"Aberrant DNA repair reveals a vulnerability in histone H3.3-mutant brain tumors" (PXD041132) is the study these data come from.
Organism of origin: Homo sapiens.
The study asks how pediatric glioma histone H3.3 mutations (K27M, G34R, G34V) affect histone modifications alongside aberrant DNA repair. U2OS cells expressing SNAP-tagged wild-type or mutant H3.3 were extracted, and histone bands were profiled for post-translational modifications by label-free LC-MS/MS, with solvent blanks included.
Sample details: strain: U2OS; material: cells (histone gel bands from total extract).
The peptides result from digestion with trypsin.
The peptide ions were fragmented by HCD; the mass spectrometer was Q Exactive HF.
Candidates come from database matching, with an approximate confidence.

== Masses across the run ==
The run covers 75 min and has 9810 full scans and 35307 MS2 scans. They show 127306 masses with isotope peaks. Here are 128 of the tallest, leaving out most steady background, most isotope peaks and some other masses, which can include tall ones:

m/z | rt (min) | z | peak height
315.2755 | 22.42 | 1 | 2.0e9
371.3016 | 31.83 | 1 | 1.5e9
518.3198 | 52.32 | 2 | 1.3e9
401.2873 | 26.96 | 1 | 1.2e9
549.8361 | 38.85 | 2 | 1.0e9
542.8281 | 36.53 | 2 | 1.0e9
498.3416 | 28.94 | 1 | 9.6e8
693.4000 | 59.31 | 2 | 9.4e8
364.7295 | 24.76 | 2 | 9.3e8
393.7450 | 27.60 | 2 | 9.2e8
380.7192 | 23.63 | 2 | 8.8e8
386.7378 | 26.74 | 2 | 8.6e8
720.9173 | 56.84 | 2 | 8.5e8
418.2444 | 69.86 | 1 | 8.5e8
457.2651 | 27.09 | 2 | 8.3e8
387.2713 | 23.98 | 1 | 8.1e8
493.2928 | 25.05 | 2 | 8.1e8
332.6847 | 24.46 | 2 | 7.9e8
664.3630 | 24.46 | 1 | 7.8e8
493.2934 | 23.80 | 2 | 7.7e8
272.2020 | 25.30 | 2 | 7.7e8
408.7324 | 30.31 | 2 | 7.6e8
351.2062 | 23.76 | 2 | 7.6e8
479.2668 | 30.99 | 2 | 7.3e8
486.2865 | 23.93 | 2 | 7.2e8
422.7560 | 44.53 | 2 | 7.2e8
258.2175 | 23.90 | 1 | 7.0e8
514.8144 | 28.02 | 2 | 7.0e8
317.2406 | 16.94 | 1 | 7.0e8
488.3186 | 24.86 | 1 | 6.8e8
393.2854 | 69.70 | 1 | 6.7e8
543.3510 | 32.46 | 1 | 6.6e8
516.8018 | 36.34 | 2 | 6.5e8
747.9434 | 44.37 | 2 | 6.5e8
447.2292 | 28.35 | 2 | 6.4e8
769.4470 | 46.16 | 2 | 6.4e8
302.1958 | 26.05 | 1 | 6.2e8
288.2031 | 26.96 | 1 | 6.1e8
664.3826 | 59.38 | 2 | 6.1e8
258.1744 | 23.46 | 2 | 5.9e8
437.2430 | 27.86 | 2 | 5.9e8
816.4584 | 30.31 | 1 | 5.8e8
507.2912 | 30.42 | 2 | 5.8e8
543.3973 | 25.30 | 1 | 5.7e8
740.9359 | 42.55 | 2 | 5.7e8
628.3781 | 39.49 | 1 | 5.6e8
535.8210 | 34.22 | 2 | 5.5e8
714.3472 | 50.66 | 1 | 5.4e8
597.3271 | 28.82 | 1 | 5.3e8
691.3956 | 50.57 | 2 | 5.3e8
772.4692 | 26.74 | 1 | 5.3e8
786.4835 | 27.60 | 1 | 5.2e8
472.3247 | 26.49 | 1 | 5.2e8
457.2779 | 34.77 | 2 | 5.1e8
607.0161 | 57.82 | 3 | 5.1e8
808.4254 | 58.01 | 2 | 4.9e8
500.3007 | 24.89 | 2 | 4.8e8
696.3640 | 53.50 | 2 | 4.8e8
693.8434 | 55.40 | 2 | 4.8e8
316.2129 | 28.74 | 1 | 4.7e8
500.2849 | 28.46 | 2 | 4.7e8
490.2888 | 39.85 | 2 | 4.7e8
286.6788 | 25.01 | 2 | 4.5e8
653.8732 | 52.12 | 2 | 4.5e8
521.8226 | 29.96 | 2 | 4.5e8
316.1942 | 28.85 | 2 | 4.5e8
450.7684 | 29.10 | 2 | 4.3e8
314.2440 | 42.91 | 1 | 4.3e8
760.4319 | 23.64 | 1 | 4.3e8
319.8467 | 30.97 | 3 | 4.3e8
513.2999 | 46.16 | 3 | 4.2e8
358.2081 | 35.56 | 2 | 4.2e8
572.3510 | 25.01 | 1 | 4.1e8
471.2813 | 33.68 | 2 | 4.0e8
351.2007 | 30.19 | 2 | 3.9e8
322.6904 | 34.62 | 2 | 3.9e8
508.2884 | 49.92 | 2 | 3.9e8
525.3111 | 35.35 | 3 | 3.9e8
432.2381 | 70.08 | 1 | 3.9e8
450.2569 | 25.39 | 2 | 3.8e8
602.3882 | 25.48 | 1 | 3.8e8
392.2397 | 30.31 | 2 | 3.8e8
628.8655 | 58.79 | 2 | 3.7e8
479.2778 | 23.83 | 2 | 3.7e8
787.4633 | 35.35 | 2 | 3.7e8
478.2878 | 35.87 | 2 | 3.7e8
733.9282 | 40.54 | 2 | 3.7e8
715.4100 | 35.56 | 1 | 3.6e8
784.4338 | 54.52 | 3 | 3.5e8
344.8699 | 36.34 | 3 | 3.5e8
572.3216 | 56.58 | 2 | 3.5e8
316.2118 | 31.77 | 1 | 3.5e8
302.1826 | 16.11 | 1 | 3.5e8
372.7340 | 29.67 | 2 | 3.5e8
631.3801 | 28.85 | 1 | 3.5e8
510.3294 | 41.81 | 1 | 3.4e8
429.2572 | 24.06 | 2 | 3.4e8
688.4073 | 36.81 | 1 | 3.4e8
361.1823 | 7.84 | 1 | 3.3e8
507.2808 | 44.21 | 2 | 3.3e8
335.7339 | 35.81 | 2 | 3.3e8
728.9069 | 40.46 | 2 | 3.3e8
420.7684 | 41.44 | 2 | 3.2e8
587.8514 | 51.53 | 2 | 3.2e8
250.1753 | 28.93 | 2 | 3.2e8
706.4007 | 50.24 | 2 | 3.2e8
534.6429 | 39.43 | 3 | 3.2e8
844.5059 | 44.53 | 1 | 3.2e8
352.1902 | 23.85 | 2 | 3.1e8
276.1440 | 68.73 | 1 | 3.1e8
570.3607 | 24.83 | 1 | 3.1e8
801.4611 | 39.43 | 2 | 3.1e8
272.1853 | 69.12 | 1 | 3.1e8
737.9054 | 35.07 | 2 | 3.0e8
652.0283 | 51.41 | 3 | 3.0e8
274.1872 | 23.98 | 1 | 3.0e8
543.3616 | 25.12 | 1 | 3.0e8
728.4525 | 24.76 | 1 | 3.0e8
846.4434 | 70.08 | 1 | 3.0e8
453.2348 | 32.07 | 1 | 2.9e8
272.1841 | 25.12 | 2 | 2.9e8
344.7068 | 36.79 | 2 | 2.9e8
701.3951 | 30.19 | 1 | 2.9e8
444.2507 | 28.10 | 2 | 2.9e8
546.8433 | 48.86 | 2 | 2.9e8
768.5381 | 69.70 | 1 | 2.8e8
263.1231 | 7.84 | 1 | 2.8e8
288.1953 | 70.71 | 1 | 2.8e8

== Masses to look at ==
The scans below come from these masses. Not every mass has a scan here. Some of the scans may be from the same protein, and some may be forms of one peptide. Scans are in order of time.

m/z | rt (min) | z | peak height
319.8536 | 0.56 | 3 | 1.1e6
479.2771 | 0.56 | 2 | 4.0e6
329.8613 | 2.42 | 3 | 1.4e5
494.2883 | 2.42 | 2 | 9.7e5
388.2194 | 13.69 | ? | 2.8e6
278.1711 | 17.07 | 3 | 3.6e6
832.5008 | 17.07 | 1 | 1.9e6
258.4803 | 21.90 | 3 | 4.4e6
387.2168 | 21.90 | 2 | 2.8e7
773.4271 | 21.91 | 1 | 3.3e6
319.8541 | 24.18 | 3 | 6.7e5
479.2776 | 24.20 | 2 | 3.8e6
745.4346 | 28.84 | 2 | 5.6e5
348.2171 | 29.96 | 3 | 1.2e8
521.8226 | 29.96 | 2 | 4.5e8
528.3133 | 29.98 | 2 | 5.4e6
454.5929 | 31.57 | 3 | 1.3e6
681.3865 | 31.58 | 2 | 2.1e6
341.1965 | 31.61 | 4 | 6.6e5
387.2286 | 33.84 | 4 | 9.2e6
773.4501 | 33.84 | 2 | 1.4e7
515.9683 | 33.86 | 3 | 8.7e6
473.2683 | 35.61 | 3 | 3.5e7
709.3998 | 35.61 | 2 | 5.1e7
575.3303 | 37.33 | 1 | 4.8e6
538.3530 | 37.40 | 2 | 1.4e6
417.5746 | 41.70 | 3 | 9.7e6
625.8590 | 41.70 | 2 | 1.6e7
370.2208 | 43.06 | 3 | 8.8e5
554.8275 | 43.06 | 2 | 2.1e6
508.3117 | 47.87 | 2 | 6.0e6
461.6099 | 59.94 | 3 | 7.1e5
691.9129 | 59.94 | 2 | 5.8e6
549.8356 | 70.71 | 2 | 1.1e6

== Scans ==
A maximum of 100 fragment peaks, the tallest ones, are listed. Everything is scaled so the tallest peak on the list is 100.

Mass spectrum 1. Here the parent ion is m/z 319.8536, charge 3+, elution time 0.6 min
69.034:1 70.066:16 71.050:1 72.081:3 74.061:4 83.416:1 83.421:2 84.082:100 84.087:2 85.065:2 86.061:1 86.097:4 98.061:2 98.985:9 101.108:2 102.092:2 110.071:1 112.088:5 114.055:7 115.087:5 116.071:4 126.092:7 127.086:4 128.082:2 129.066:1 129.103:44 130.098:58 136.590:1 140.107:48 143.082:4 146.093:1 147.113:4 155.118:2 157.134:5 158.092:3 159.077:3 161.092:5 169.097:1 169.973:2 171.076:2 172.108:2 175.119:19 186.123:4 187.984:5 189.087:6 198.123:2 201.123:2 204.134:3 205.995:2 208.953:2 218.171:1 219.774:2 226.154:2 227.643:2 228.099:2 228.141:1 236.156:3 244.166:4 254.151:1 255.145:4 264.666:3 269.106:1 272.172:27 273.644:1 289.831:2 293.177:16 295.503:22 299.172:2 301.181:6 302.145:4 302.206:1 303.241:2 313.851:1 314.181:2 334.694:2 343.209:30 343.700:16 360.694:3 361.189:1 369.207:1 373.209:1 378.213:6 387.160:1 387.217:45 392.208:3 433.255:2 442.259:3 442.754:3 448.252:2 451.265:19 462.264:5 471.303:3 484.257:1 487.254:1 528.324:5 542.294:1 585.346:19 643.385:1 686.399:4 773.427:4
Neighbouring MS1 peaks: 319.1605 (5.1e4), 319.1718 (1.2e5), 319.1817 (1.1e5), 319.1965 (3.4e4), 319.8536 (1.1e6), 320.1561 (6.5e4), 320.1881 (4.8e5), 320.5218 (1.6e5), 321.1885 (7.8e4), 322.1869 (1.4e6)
Candidate: K[Propionyl]STGGKAPR 85%; else [Propionyl]-KSTGGKAPR 5%
Positional isomers that this scan does not fully resolve.
Protein: Histone H3.1 (H3C1, P68431) (or a close relative)
What each peak is, assuming the first: 175.119 [y1], 272.172 [y2], 136.590 [y2²⁺], 343.209 [y3], 172.108 [y3²⁺], 471.303 [y4], 236.156 [y4²⁺], 528.324 [y5], 264.666 [y5²⁺], 585.346 [y6], 293.177 [y6²⁺], 686.399 [y7], 773.427 [y8], 387.217 [y8²⁺], 373.209 [b3], 487.254 [b5], 158.092 [y1-NH3], 255.145 [y2-NH3], 227.643 [y4-NH3²⁺], 378.213 [y8-H2O²⁺], 254.151 [b2-H2O], 299.172 [b6-H2O²⁺], 334.694 [b7-H2O²⁺], 157.134 [a1], 244.166 [a2], 313.851 [precursor-H2O³⁺], 314.181 [precursor-NH3³⁺], 70.066 [immonium P], 74.061 [immonium T], 84.082 [immonium K-NH3], 101.108 [immonium K], 112.088 [immonium R-NH3]

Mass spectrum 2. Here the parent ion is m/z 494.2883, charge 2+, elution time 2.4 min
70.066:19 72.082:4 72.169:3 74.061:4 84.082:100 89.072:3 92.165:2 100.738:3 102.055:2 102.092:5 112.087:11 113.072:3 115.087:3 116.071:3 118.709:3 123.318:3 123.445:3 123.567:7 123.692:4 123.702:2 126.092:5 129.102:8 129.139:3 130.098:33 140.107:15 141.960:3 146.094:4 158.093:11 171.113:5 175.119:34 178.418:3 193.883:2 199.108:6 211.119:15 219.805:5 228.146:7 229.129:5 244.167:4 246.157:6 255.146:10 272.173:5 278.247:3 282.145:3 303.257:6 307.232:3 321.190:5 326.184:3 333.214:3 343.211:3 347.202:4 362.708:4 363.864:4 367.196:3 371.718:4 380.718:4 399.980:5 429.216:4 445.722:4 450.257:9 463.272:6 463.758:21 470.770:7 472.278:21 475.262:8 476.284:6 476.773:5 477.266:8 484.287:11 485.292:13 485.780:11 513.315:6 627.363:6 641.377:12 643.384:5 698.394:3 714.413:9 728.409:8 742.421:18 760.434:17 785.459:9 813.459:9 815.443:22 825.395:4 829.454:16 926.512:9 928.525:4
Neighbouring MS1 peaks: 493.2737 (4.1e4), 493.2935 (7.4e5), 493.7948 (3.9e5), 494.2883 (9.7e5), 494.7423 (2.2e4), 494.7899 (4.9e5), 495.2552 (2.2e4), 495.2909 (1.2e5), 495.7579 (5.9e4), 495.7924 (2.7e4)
Candidate: ARTK[Propionyl]QTAR 90%
Protein: Histone H3.1 (H3C1, P68431) (or a close relative)
What each peak is: 175.119 [y1], 246.157 [y2], 347.202 [y3], 475.262 [y4], 760.434 [y6], 380.718 [y6²⁺], 228.146 [b2], 513.315 [b4], 641.377 [b5], 321.190 [b5²⁺], 742.421 [b6], 371.718 [b6²⁺], 813.459 [b7], 158.093 [y1-NH3], 229.129 [y2-NH3], 450.257 [y7-NH3²⁺], 211.119 [b2-NH3], 362.708 [b6-H2O²⁺], 785.459 [a7], 485.780 [precursor-NH3²⁺], 74.061 [immonium T], 112.087 [immonium R-NH3]

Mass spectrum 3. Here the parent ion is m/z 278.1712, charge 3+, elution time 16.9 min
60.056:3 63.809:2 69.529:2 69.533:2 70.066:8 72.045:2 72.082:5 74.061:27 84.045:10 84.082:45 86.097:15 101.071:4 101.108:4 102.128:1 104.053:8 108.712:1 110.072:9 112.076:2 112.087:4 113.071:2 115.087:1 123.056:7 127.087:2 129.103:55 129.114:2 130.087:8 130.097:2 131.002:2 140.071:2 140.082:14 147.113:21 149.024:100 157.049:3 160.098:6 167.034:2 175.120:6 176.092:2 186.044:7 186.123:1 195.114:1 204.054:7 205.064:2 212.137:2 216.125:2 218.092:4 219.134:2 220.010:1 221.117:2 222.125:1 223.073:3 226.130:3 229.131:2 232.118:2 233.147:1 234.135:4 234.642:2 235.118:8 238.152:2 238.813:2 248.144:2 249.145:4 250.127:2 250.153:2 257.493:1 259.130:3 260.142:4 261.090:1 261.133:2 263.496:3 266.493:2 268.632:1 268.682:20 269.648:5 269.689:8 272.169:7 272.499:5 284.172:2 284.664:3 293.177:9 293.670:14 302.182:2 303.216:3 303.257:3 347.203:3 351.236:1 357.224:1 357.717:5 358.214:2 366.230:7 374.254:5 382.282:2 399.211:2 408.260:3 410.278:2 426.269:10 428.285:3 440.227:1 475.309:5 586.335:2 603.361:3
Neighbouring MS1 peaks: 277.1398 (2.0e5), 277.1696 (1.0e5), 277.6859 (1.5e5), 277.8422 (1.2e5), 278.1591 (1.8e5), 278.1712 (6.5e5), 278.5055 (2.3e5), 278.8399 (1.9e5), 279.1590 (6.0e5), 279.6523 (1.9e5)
Candidate: TKQTARK 99%
Protein: Histone H3.1 (H3C1, P68431) (or a close relative)
What each peak is: 147.113 [y1], 74.061 [y1²⁺], 303.216 [y2], 374.254 [y3], 475.309 [y4], 238.152 [y4²⁺], 603.361 [y5], 302.182 [y5²⁺], 366.230 [y6²⁺], 358.214 [b3], 129.103 [y1-H2O], 130.087 [y1-NH3], 357.224 [y3-NH3], 586.335 [y5-NH3], 293.177 [y5-H2O²⁺], 293.670 [y5-NH3²⁺], 357.717 [y6-NH3²⁺], 212.137 [b2-H2O], 272.169 [precursor-H2O³⁺], 272.499 [precursor-NH3³⁺], 84.045 [immonium Q-NH3], 84.082 [immonium K-NH3], 101.071 [immonium Q], 101.108 [immonium K], 112.087 [immonium R-NH3], 129.114 [immonium R]

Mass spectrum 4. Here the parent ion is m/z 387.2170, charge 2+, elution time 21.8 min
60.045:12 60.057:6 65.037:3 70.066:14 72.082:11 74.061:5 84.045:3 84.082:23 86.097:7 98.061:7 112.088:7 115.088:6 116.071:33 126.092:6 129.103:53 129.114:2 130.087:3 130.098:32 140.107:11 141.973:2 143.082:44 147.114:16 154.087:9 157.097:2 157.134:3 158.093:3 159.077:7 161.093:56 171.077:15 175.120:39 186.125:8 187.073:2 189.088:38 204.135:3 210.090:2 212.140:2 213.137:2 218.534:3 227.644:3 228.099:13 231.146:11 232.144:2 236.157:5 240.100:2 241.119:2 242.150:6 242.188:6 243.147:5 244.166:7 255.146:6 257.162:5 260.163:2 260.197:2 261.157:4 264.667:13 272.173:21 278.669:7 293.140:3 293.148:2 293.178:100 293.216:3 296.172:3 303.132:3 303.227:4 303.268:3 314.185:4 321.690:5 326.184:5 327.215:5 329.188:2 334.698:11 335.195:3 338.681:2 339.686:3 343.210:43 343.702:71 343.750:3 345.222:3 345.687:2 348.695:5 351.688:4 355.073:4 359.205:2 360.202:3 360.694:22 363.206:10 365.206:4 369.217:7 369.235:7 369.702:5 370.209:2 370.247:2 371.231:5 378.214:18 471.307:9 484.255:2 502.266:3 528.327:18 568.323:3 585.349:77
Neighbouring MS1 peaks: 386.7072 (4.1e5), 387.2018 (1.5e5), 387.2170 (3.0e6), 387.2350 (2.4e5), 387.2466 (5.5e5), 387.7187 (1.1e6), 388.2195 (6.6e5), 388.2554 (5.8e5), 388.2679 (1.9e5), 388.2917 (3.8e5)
Relative to scan 1, the neutral mass is about 184.12 Da lighter. Recurring here: scan 1's y2, y3, y4, y4²⁺, y5, y5²⁺, y6 and y6²⁺. Moved by the same mass: that scan's b3 to 189.088 (b2 here), b5 to 303.132 (b4 here).
Candidate: STGGKAPR 99%
Protein: Histone H3.1 (H3C1, P68431) (or a close relative)
What each peak is: 175.120 [y1], 272.173 [y2], 343.210 [y3], 471.307 [y4], 236.157 [y4²⁺], 528.327 [y5], 264.667 [y5²⁺], 585.349 [y6], 293.178 [y6²⁺], 343.702 [y7²⁺], 189.088 [b2], 303.132 [b4], 502.266 [b6], 158.093 [y1-NH3], 255.146 [y2-NH3], 326.184 [y3-NH3], 227.644 [y4-NH3²⁺], 568.323 [y6-NH3], 334.698 [y7-H2O²⁺], 171.077 [b2-H2O], 228.099 [b3-H2O], 484.255 [b6-H2O], 60.045 [a1], 161.093 [a2], 378.214 [precursor-H2O²⁺], 159.077 [int. TG], 186.125 [int. GK], 243.147 [int. GGK], 257.162 [int. GKA], 314.185 [int. GGKA], 70.066 [immonium P], 74.061 [immonium T], 84.082 [immonium K-NH3], 112.088 [immonium R-NH3], 129.114 [immonium R]

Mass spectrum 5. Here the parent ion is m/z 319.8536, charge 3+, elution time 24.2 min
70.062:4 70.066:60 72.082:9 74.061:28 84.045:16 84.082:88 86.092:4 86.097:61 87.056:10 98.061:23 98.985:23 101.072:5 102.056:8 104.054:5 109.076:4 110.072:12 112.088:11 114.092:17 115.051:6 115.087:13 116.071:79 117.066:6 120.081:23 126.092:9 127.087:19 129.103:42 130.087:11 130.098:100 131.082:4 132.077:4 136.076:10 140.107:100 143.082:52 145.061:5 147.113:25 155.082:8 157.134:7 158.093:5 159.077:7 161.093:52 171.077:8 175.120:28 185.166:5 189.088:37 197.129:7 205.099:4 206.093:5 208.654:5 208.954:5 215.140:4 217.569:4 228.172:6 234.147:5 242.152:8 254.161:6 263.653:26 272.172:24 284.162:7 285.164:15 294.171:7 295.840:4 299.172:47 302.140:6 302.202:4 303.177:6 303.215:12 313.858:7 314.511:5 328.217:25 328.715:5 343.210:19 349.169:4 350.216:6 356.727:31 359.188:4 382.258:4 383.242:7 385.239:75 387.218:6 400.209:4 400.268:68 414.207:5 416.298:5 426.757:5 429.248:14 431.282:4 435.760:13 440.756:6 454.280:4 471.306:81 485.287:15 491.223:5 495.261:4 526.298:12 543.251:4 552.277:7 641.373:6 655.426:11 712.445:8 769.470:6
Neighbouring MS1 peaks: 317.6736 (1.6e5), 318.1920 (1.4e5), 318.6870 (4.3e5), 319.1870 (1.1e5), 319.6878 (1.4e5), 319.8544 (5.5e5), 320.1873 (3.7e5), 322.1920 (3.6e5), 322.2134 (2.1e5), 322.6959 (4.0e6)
Against scan 4, the neutral mass is about 184.12 Da heavier. Shared peaks include scan 4's b2. Moved by the same mass, divided by the ion's charge: that scan's y4 to 655.426 (y5 here), y4²⁺ to 328.217 (y5²⁺ here), y5 to 712.445 (y6 here), y5²⁺ to 356.727 (y6²⁺ here), y6 to 769.470 (y7 here).
Candidate: STGGK[Propionyl]APRK 90%
Protein: Histone H3.1 (H3C1, P68431) (or a close relative)
What each peak is: 147.113 [y1], 74.061 [y1²⁺], 303.215 [y2], 400.268 [y3], 471.306 [y4], 655.426 [y5], 328.217 [y5²⁺], 712.445 [y6], 356.727 [y6²⁺], 769.470 [y7], 385.239 [y7²⁺], 435.760 [y8²⁺], 189.088 [b2], 129.103 [y1-H2O], 130.087 [y1-NH3], 382.258 [y3-H2O], 383.242 [y3-NH3], 454.280 [y4-NH3], 426.757 [y8-H2O²⁺], 171.077 [b2-H2O], 161.093 [a2], 299.172 [int. GGK[Propionyl]], 70.066 [immonium P], 84.082 [immonium K-NH3], 112.088 [immonium R-NH3]

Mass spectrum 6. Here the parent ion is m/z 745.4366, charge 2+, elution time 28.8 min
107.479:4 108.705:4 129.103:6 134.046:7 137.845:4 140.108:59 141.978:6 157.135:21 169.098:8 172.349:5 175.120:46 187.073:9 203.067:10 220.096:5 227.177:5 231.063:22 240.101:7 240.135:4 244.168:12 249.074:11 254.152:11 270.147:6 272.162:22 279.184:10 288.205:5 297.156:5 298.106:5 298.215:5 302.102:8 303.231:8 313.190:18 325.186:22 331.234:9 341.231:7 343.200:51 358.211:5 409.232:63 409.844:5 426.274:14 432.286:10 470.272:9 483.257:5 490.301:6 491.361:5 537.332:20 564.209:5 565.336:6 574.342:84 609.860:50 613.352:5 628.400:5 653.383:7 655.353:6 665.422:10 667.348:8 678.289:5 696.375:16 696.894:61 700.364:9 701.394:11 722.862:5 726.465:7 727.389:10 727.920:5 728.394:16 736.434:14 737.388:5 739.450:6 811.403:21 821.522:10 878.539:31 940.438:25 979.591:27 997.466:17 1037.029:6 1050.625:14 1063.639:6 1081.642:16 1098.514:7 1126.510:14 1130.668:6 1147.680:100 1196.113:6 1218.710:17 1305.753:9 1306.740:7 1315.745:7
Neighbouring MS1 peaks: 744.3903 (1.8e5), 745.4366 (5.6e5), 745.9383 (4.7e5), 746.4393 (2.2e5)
Candidate: K[Propionyl]SAPATGGVKKPHR 85%; else [Propionyl]-KSAPATGGVKKPHR 5%
Positional isomers that this scan does not fully resolve.
Protein: Histone H3.1 (H3C1, P68431) (or a close relative)
What each peak is, assuming the first: 175.120 [y1], 409.232 [y3], 537.332 [y4], 665.422 [y5], 821.522 [y7], 878.539 [y8], 979.591 [y9], 490.301 [y9²⁺], 1050.625 [y10], 1147.680 [y11], 574.342 [y11²⁺], 1218.710 [y12], 609.860 [y12²⁺], 1305.753 [y13], 653.383 [y13²⁺], 272.162 [b2], 343.200 [b3], 1081.642 [b11], 1315.745 [b13], 1130.668 [y11-NH3], 565.336 [y11-H2O²⁺], 254.152 [b2-H2O], 325.186 [b3-H2O], 1063.639 [b11-H2O], 157.135 [a1], 244.168 [a2], 736.434 [precursor-H2O²⁺], 169.098 [int. AP], 240.135 [int. APA], 270.147 [int. PAT], 483.257 [int. PATGGV]

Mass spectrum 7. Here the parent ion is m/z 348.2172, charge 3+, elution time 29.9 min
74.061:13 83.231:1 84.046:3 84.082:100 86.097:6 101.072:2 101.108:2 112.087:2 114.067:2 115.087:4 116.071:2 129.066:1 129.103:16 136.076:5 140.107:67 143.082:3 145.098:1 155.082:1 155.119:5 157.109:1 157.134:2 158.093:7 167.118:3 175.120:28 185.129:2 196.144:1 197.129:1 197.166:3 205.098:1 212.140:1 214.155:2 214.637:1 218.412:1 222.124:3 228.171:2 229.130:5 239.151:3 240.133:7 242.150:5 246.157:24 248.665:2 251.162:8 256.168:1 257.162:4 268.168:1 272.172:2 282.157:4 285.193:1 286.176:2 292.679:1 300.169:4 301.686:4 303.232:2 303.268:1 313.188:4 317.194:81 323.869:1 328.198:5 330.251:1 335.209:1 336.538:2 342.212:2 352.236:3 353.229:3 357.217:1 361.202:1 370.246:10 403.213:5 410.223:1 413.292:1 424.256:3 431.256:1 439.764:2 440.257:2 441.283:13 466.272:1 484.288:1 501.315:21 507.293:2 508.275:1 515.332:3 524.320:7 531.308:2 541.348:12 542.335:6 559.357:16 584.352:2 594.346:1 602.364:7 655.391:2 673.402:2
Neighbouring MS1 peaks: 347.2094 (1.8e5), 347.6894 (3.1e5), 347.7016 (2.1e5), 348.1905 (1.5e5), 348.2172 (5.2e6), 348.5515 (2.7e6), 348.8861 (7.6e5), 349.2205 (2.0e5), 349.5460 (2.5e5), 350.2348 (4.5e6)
Candidate: KQLATK[Propionyl]AAR 90%
Protein: Histone H3.1 (H3C1, P68431) (or a close relative)
What each peak is: 175.120 [y1], 246.157 [y2], 317.194 [y3], 501.315 [y4], 251.162 [y4²⁺], 602.364 [y5], 301.686 [y5²⁺], 673.402 [y6], 257.162 [b2], 370.246 [b3], 441.283 [b4], 542.335 [b5], 157.109 [y1-H2O], 158.093 [y1-NH3], 229.130 [y2-NH3], 300.169 [y3-NH3], 484.288 [y4-NH3], 584.352 [y5-H2O], 292.679 [y5-H2O²⁺], 655.391 [y6-H2O], 328.198 [y6-H2O²⁺], 239.151 [b2-H2O], 240.133 [b2-NH3], 352.236 [b3-H2O], 424.256 [b4-NH3], 212.140 [b4-H2O²⁺], 524.320 [b5-H2O], 101.108 [a1], 342.212 [precursor-H2O³⁺], 115.087 [int. AA-CO], 143.082 [int. AA], 157.134 [int. LA-CO], 185.129 [int. LA], 214.155 [int. QL-CO], 228.171 [int. K[Propionyl]A-CO], 242.150 [int. QL], 256.168 [int. K[Propionyl]A], 268.168 [int. TK[Propionyl]-H2O], 286.176 [int. TK[Propionyl]], 313.188 [int. QLA], 357.217 [int. ATK[Propionyl]], 74.061 [immonium T], 84.046 [immonium Q-NH3], 84.082 [immonium K-NH3], 86.097 [immonium L/I], 101.072 [immonium Q], 112.087 [immonium R-NH3]

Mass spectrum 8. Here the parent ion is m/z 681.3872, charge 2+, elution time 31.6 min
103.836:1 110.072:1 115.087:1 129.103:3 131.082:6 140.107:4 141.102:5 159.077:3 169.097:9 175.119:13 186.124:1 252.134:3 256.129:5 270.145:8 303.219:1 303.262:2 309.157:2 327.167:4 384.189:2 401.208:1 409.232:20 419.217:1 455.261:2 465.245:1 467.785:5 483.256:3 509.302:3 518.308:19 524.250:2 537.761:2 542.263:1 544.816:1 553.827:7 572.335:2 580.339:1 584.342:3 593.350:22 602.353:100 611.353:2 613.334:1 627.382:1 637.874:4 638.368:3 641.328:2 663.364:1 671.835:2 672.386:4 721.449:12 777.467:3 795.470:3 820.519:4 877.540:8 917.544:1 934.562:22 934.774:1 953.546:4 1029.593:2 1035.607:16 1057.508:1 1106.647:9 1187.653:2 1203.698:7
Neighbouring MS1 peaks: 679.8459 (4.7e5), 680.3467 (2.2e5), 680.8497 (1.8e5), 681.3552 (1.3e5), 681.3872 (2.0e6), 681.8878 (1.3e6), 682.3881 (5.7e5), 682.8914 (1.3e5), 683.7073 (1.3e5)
Relative to scan 6, the neutral mass is about 128.10 Da lighter. Recurring here: that scan's y1 and y3. Moved by the same mass: that scan's b11 to 953.546 (b10 here), b13 to 1187.653 (b12 here).
Candidate: SAPATGGVKK[Propionyl]PHR 85%; else other 15%
Protein: Histone H3.1 (H3C1, P68431) (or a close relative)
What each peak is: 175.119 [y1], 409.232 [y3], 593.350 [y4], 721.449 [y5], 820.519 [y6], 877.540 [y7], 934.562 [y8], 467.785 [y8²⁺], 1035.607 [y9], 518.308 [y9²⁺], 1106.647 [y10], 553.827 [y10²⁺], 1203.698 [y11], 602.353 [y11²⁺], 637.874 [y12²⁺], 159.077 [b2], 256.129 [b3], 327.167 [b4], 542.263 [b7], 641.328 [b8], 953.546 [b10], 1187.653 [b12], 509.302 [y9-H2O²⁺], 544.816 [y10-H2O²⁺], 309.157 [b4-H2O], 524.250 [b7-H2O], 131.082 [a2], 613.334 [a8], 672.386 [precursor-H2O²⁺], 141.102 [int. AP-CO], 169.097 [int. AP], 252.134 [int. PAT-H2O], 270.145 [int. PAT], 384.189 [int. PATGG], 483.256 [int. PATGGV], 110.072 [immonium H]

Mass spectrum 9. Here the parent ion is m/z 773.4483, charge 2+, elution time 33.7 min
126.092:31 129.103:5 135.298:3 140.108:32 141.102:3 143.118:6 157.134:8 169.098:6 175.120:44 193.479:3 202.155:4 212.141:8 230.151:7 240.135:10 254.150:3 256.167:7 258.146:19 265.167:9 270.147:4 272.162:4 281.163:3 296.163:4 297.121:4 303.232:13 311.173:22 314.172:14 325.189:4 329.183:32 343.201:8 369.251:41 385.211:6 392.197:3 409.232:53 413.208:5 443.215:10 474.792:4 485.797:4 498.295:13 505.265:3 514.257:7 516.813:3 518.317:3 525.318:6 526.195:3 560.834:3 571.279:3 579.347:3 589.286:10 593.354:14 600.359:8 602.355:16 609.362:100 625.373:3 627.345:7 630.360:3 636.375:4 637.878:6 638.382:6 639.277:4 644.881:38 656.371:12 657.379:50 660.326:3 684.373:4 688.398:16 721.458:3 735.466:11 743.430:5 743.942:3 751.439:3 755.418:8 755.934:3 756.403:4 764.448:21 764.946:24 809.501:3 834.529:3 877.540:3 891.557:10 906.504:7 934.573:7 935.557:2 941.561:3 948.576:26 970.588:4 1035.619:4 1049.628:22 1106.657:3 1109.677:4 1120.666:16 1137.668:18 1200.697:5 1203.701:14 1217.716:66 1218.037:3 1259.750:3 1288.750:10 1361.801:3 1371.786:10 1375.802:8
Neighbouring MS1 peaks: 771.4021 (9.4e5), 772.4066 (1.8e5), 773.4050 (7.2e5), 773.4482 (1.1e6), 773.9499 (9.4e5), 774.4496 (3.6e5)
Compared with scan 6, the neutral mass is about 56.02 Da heavier. Recurring here: that scan's b2, b3, y1 and y3. Shifted by that mass: scan 6's b11 to 1137.668, b13 to 1371.786, y4 to 593.354, y5 to 721.458, y7 to 877.540.
Candidate: K[Propionyl]SAPATGGVKK[Propionyl]PHR 85%; else other 15%
Protein: Histone H3.1 (H3C1, P68431) (or a close relative)
What each peak is: 175.120 [y1], 409.232 [y3], 593.354 [y4], 721.458 [y5], 877.540 [y7], 934.573 [y8], 1035.619 [y9], 518.317 [y9²⁺], 1106.657 [y10], 1203.701 [y11], 602.355 [y11²⁺], 637.878 [y12²⁺], 272.162 [b2], 343.201 [b3], 1137.668 [b11], 1371.786 [b13], 254.150 [b2-H2O], 325.189 [b3-H2O], 560.834 [b11-NH3²⁺], 157.134 [a1], 1109.677 [a11], 764.448 [precursor-H2O²⁺], 764.946 [precursor-NH3²⁺], 240.135 [int. APA], 270.147 [int. PAT], 638.382 [y12²⁺ M+1]

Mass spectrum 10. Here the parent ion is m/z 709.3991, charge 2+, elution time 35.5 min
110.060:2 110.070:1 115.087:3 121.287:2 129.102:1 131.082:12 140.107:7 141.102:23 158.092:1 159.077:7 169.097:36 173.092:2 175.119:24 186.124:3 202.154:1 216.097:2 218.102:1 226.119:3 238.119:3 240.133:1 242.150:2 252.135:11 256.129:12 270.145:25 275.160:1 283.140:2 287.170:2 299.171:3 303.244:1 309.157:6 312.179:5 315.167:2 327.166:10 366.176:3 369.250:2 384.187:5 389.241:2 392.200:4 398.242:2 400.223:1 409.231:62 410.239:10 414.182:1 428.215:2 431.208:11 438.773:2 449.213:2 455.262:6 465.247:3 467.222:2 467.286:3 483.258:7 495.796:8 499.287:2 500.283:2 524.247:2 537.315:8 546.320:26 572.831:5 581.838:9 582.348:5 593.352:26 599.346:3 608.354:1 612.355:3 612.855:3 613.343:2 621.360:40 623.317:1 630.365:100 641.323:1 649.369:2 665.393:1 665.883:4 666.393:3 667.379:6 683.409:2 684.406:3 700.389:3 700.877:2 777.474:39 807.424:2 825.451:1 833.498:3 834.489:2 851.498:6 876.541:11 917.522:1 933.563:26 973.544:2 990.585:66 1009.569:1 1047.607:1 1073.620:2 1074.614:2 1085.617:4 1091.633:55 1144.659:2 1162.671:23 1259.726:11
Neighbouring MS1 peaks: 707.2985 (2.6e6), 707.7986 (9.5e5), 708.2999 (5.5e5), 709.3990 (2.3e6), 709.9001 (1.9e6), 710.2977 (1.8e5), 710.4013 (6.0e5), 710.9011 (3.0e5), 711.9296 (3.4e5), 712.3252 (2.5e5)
Compared with scan 8, this peptide measures about 56.02 Da heavier. Recurring here: that scan's b2, b3, b4, b8, y1, y3 and y4. Moved by the same mass: scan 8's b10 to 1009.569, y5 to 777.474, y6 to 876.541, y7 to 933.563, y8 to 990.585.
Candidate: SAPATGGVK[Propionyl]K[Propionyl]PHR 90%
Protein: Histone H3.1 (H3C1, P68431) (or a close relative)
What each peak is: 175.119 [y1], 312.179 [y2], 409.231 [y3], 593.352 [y4], 777.474 [y5], 876.541 [y6], 438.773 [y6²⁺], 933.563 [y7], 467.286 [y7²⁺], 990.585 [y8], 495.796 [y8²⁺], 1091.633 [y9], 546.320 [y9²⁺], 1162.671 [y10], 581.838 [y10²⁺], 1259.726 [y11], 630.365 [y11²⁺], 665.883 [y12²⁺], 159.077 [b2], 256.129 [b3], 327.166 [b4], 428.215 [b5], 641.323 [b8], 825.451 [b9], 1009.569 [b10], 158.092 [y1-NH3], 392.200 [y3-NH3], 1073.620 [y9-H2O], 1074.614 [y9-NH3], 537.315 [y9-H2O²⁺], 1144.659 [y10-H2O], 572.831 [y10-H2O²⁺], 621.360 [y11-H2O²⁺], 238.119 [b3-H2O], 309.157 [b4-H2O], 467.222 [b6-H2O], 524.247 [b7-H2O], 623.317 [b8-H2O], 613.343 [b12-H2O²⁺], 131.082 [a2], 299.171 [a4], 700.389 [precursor-H2O²⁺], 141.102 [int. AP-CO], 169.097 [int. AP], 173.092 [int. AT], 216.097 [int. TGG], 240.133 [int. APA], 252.135 [int. PAT-H2O], 270.145 [int. PAT], 315.167 [int. TGGV], 369.250 [int. K[Propionyl]K[Propionyl]], 384.187 [int. PATGG], 398.242 [int. GGVK[Propionyl]], 483.258 [int. PATGGV], 110.070 [immonium H]

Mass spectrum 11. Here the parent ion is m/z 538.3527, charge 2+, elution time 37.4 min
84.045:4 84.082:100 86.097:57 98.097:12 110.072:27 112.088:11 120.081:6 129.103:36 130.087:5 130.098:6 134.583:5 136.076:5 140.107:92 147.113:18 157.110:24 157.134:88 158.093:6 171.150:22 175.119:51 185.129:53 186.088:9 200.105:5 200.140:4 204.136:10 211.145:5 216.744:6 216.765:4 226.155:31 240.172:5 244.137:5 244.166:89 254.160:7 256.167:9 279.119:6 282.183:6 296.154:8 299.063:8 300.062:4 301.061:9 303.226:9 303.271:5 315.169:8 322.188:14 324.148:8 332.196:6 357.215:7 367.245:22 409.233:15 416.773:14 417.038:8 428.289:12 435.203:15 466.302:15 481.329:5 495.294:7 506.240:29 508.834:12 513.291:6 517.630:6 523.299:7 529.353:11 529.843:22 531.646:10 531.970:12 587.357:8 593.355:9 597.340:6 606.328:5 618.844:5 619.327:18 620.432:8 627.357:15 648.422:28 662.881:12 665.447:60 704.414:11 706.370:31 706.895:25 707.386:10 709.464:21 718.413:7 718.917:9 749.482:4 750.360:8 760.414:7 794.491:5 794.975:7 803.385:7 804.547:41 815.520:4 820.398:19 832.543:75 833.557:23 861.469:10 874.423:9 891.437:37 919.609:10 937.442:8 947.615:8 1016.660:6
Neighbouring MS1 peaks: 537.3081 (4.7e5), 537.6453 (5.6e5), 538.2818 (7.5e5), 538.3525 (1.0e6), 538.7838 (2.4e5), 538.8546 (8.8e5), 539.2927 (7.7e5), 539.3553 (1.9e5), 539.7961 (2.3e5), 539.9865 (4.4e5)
Candidate: RPLPK[Propionyl]K[Propionyl]PK 85%; else other 15%
Protein: Cyclin-dependent kinases regulatory subunit 1 (CKS1B, P61024)
What each peak is: 147.113 [y1], 244.166 [y2], 428.289 [y3], 709.464 [y5], 919.609 [y7], 254.160 [b2], 367.245 [b3], 648.422 [b5], 832.543 [b6], 416.773 [b6²⁺], 129.103 [y1-H2O], 130.087 [y1-NH3], 226.155 [y2-H2O], 815.520 [b6-NH3], 804.547 [a6], 529.353 [precursor-H2O²⁺], 529.843 [precursor-NH3²⁺], 466.302 [int. PK[Propionyl]K[Propionyl]], 84.082 [immonium K-NH3], 86.097 [immonium L/I], 112.088 [immonium R-NH3]

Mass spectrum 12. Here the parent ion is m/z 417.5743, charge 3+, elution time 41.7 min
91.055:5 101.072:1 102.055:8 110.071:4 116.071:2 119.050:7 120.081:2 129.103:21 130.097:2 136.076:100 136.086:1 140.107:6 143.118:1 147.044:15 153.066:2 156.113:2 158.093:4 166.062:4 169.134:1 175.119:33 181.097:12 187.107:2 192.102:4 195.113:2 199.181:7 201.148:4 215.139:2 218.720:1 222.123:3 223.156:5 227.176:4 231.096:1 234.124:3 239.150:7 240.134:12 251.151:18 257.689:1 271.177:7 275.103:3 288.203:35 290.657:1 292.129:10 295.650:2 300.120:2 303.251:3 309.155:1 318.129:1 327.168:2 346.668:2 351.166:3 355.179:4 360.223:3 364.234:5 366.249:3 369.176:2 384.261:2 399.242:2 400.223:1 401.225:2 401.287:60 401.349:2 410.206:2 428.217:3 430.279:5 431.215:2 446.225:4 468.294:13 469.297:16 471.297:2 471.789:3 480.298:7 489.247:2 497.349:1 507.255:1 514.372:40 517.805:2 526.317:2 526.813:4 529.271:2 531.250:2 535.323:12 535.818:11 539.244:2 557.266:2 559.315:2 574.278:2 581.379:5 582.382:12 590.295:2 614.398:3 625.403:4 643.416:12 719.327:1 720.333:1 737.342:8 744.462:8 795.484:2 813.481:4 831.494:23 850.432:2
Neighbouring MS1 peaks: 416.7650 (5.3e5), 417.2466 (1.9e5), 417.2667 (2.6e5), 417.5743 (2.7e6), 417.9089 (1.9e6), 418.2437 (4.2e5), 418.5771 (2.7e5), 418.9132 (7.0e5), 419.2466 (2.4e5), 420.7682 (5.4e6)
Candidate: YQKSTELLIR 99%
Protein: Histone H3.1 (H3C1, P68431) (or a close relative)
What each peak is: 175.119 [y1], 288.203 [y2], 401.287 [y3], 201.148 [y3²⁺], 514.372 [y4], 257.689 [y4²⁺], 643.416 [y5], 744.462 [y6], 831.494 [y7], 480.298 [y8²⁺], 292.129 [b2], 507.255 [b4], 737.342 [b6], 369.176 [b6²⁺], 850.432 [b7], 158.093 [y1-NH3], 271.177 [y2-NH3], 384.261 [y3-NH3], 497.349 [y4-NH3], 625.403 [y5-H2O], 813.481 [y7-H2O], 471.297 [y8-H2O²⁺], 471.789 [y8-NH3²⁺], 535.323 [y9-H2O²⁺], 535.818 [y9-NH3²⁺], 275.103 [b2-NH3], 489.247 [b4-H2O], 590.295 [b5-H2O], 295.650 [b5-H2O²⁺], 199.181 [int. LL-CO], 227.176 [int. LL], 231.096 [int. TE], 300.120 [int. STE-H2O], 318.129 [int. STE], 431.215 [int. STEL], 446.225 [int. KSTE], 101.072 [immonium Q], 102.055 [immonium E], 136.076 [immonium Y]

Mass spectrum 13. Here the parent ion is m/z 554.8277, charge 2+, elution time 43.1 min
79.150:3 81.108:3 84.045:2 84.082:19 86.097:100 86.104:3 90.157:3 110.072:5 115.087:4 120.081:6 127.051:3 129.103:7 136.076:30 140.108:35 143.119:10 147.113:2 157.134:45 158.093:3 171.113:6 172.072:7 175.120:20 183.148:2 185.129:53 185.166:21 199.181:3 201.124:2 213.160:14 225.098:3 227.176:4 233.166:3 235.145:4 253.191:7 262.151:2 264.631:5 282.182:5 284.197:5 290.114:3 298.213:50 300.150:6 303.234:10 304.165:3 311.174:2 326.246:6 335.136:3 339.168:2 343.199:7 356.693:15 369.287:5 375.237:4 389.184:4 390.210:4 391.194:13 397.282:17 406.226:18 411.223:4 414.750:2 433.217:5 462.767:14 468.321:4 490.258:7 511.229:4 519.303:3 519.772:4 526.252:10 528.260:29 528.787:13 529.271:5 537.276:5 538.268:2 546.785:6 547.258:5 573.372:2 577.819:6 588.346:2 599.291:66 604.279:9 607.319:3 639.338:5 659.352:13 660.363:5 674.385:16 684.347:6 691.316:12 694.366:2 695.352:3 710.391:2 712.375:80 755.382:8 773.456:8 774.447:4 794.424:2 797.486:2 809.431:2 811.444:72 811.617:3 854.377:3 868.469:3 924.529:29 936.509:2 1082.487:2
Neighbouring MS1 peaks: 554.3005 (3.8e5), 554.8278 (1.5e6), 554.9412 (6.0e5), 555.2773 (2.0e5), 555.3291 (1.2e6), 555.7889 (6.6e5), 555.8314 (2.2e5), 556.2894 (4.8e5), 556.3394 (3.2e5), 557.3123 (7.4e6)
Candidate: ALIVLAHSER 99%
Protein: NAD(P)H dehydrogenase [quinone] 1 (NQO1, P15559)
What each peak is: 175.120 [y1], 304.165 [y2], 391.194 [y3], 599.291 [y5], 300.150 [y5²⁺], 712.375 [y6], 356.693 [y6²⁺], 811.444 [y7], 406.226 [y7²⁺], 924.529 [y8], 462.767 [y8²⁺], 185.129 [b2], 298.213 [b3], 397.282 [b4], 158.093 [y1-NH3], 511.229 [y4-NH3], 694.366 [y6-H2O], 695.352 [y6-NH3], 794.424 [y7-NH3], 157.134 [a2], 369.287 [a4], 185.166 [int. IV-CO], 199.181 [int. LI-CO], 213.160 [int. IV], 225.098 [int. HS], 227.176 [int. LI], 284.197 [int. VLA], 326.246 [int. LIV], 84.045 [immonium E-H2O], 86.097 [immonium L/I], 110.072 [immonium H]

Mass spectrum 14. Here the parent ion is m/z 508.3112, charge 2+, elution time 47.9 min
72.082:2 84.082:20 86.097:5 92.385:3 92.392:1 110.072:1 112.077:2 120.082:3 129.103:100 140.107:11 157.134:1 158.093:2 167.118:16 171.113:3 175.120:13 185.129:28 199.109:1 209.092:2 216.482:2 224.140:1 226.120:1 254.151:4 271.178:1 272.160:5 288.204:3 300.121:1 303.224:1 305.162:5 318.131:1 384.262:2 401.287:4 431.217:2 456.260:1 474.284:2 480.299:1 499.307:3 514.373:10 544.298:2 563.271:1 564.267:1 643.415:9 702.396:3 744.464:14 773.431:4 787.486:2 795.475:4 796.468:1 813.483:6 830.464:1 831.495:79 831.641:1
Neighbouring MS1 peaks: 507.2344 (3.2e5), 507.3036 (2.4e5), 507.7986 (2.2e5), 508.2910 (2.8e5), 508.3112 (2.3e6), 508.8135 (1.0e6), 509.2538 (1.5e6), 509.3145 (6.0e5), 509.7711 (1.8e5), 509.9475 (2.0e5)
Relative to scan 12, the neutral mass is about 235.09 Da lighter. Recurring here: scan 12's y1, y2, y3, y4, y5, y6 and y7. Shifted by that mass: that scan's b4 to 272.160 (b2 here).
Candidate: [Propionyl]-KSTELLIR 70%; else K[Propionyl]STELLIR 20%
Positional isomers that this scan does not fully resolve.
Protein: Histone H3.1 (H3C1, P68431) (or a close relative)
What each peak is, assuming the first: 175.120 [y1], 288.204 [y2], 401.287 [y3], 514.373 [y4], 643.415 [y5], 744.464 [y6], 831.495 [y7], 185.129 [b1], 272.160 [b2], 158.093 [y1-NH3], 271.178 [y2-NH3], 384.262 [y3-NH3], 813.483 [y7-H2O], 254.151 [b2-H2O], 157.134 [a1], 499.307 [precursor-H2O²⁺], 300.121 [int. STE-H2O], 318.131 [int. STE], 431.217 [int. STEL], 84.082 [immonium K-NH3], 86.097 [immonium L/I]

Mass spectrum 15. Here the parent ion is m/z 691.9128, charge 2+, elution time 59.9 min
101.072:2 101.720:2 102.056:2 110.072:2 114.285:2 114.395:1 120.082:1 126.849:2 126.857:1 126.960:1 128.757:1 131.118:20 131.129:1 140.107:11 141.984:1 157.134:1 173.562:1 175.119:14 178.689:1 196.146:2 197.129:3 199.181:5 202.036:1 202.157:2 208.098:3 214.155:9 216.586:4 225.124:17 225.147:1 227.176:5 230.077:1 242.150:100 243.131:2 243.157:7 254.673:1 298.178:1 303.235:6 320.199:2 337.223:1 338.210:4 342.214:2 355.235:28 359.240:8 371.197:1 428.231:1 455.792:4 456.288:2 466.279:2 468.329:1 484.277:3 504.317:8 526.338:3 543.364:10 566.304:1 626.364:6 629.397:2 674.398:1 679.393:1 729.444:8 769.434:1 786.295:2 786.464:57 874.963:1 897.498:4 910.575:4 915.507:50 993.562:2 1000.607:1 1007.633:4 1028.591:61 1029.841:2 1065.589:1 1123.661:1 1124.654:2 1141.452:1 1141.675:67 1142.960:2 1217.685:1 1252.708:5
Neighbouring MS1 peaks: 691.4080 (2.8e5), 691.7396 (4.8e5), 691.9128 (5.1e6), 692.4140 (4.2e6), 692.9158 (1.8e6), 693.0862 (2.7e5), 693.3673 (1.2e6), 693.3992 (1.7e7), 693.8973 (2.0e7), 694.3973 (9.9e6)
Candidate: IQILEGWK[Propionyl]K[Propionyl]R 90%
Protein: NAD(P)H dehydrogenase [quinone] 1 (NQO1, P15559)
What each peak is: 175.119 [y1], 359.240 [y2], 543.364 [y3], 729.444 [y4], 786.464 [y5], 915.507 [y6], 1028.591 [y7], 1141.675 [y8], 242.150 [b2], 355.235 [b3], 342.214 [y2-NH3], 526.338 [y3-NH3], 769.434 [y5-NH3], 897.498 [y6-H2O], 1123.661 [y8-H2O], 1124.654 [y8-NH3], 1252.708 [y9-NH3], 626.364 [y9-H2O²⁺], 225.124 [b2-NH3], 337.223 [b3-H2O], 338.210 [b3-NH3], 214.155 [a2], 199.181 [int. IL-CO], 227.176 [int. IL], 428.231 [int. GWK[Propionyl]], 484.277 [int. QILE], 101.072 [immonium Q], 102.056 [immonium E]

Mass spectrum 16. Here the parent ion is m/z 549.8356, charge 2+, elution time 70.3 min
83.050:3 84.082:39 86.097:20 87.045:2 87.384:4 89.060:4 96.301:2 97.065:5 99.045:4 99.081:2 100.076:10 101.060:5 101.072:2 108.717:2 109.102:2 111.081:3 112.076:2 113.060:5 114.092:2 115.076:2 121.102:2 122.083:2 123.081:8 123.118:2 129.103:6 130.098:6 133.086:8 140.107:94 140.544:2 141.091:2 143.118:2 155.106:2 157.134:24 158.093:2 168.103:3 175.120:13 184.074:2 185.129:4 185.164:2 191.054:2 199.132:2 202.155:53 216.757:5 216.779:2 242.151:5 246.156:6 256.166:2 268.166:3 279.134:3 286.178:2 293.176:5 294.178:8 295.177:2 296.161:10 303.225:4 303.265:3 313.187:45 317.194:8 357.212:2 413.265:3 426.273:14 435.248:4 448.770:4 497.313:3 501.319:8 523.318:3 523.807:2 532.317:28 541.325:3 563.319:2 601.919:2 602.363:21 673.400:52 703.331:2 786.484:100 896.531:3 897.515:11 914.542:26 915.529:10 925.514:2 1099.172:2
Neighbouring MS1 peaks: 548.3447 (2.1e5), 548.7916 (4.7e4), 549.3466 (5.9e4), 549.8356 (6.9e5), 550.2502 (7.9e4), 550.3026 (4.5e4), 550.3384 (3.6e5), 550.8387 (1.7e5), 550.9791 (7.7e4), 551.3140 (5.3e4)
Relative to scan 7, this peptide measures about 56.03 Da heavier. Shared peaks include scan 7's y1, y2, y3, y4, y5 and y6. Shifted by that mass: scan 7's b2 to 313.187, b3 to 426.273, b4 to 497.313.
Candidate: K[Propionyl]QLATK[Propionyl]AAR 85%; else other 15%
Protein: Histone H3.1 (H3C1, P68431) (or a close relative)
What each peak is: 175.120 [y1], 246.156 [y2], 317.194 [y3], 501.319 [y4], 602.363 [y5], 673.400 [y6], 786.484 [y7], 914.542 [y8], 313.187 [b2], 426.273 [b3], 497.313 [b4], 158.093 [y1-NH3], 896.531 [y8-H2O], 897.515 [y8-NH3], 448.770 [y8-H2O²⁺], 295.177 [b2-H2O], 296.161 [b2-NH3], 157.134 [a1], 541.325 [precursor-NH3²⁺], 185.129 [int. LA], 242.151 [int. QL], 256.166 [int. K[Propionyl]A], 268.166 [int. TK[Propionyl]-H2O], 286.178 [int. TK[Propionyl]], 357.212 [int. ATK[Propionyl]], 86.097 [immonium L/I], 101.072 [immonium Q]

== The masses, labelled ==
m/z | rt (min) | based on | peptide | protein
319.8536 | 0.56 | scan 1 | K[Propionyl]STGGKAPR (site uncertain) | H3C1 (or a close relative)
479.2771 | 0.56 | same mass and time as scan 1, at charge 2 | K[Propionyl]STGGKAPR (site uncertain) | H3C1 (or a close relative)
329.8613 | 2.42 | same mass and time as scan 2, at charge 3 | ARTK[Propionyl]QTAR | H3C1 (or a close relative)
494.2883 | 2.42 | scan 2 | ARTK[Propionyl]QTAR | H3C1 (or a close relative)
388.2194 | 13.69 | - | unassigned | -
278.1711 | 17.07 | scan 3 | TKQTARK | H3C1 (or a close relative)
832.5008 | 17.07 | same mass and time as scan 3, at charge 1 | TKQTARK | H3C1 (or a close relative)
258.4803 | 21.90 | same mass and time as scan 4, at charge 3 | STGGKAPR | H3C1 (or a close relative)
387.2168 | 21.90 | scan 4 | STGGKAPR | H3C1 (or a close relative)
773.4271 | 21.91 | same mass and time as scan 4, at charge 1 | STGGKAPR | H3C1 (or a close relative)
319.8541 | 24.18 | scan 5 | STGGK[Propionyl]APRK | H3C1 (or a close relative)
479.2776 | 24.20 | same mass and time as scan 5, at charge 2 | STGGK[Propionyl]APRK | H3C1 (or a close relative)
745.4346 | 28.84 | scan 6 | K[Propionyl]SAPATGGVKKPHR (site uncertain) | H3C1 (or a close relative)
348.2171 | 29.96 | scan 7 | KQLATK[Propionyl]AAR | H3C1 (or a close relative)
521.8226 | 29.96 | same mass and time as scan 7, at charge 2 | KQLATK[Propionyl]AAR | H3C1 (or a close relative)
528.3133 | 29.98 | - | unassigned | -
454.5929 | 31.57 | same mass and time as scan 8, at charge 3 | SAPATGGVKK[Propionyl]PHR | H3C1 (or a close relative)
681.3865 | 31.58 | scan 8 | SAPATGGVKK[Propionyl]PHR | H3C1 (or a close relative)
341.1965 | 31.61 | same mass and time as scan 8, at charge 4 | SAPATGGVKK[Propionyl]PHR | H3C1 (or a close relative)
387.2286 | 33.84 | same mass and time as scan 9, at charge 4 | K[Propionyl]SAPATGGVKK[Propionyl]PHR | H3C1 (or a close relative)
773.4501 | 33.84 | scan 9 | K[Propionyl]SAPATGGVKK[Propionyl]PHR | H3C1 (or a close relative)
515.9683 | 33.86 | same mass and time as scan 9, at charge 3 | K[Propionyl]SAPATGGVKK[Propionyl]PHR | H3C1 (or a close relative)
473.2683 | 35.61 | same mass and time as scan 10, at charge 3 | SAPATGGVK[Propionyl]K[Propionyl]PHR | H3C1 (or a close relative)
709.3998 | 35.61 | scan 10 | SAPATGGVK[Propionyl]K[Propionyl]PHR | H3C1 (or a close relative)
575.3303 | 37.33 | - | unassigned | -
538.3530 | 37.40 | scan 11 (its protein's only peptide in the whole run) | RPLPK[Propionyl]K[Propionyl]PK | CKS1B (rests on one peptide)
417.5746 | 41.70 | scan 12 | YQKSTELLIR | H3C1 (or a close relative)
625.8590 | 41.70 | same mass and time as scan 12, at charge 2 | YQKSTELLIR | H3C1 (or a close relative)
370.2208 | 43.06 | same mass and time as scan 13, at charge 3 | ALIVLAHSER | NQO1
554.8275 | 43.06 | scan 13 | ALIVLAHSER | NQO1
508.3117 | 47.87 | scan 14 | [Propionyl]-KSTELLIR (site uncertain) | H3C1 (or a close relative)
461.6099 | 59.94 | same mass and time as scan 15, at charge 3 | IQILEGWK[Propionyl]K[Propionyl]R | NQO1
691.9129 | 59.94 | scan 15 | IQILEGWK[Propionyl]K[Propionyl]R | NQO1
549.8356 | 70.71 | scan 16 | K[Propionyl]QLATK[Propionyl]AAR | H3C1 (or a close relative)

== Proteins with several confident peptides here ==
- Scans 1, 2, 3, 4, 5, 6, 7, 8, 9, 10, 12, 14 and 16: 10 peptides of Histone H3.1 (H3C1, P68431). These scans cover residues 2-41 and 55-64 of its 136 residues. Each could also come from a close relative.
- Scans 13 and 15: 2 peptides of NAD(P)H dehydrogenase [quinone] 1 (NQO1, P15559). These scans cover residues 6-15 and 202-211 of its 274 residues.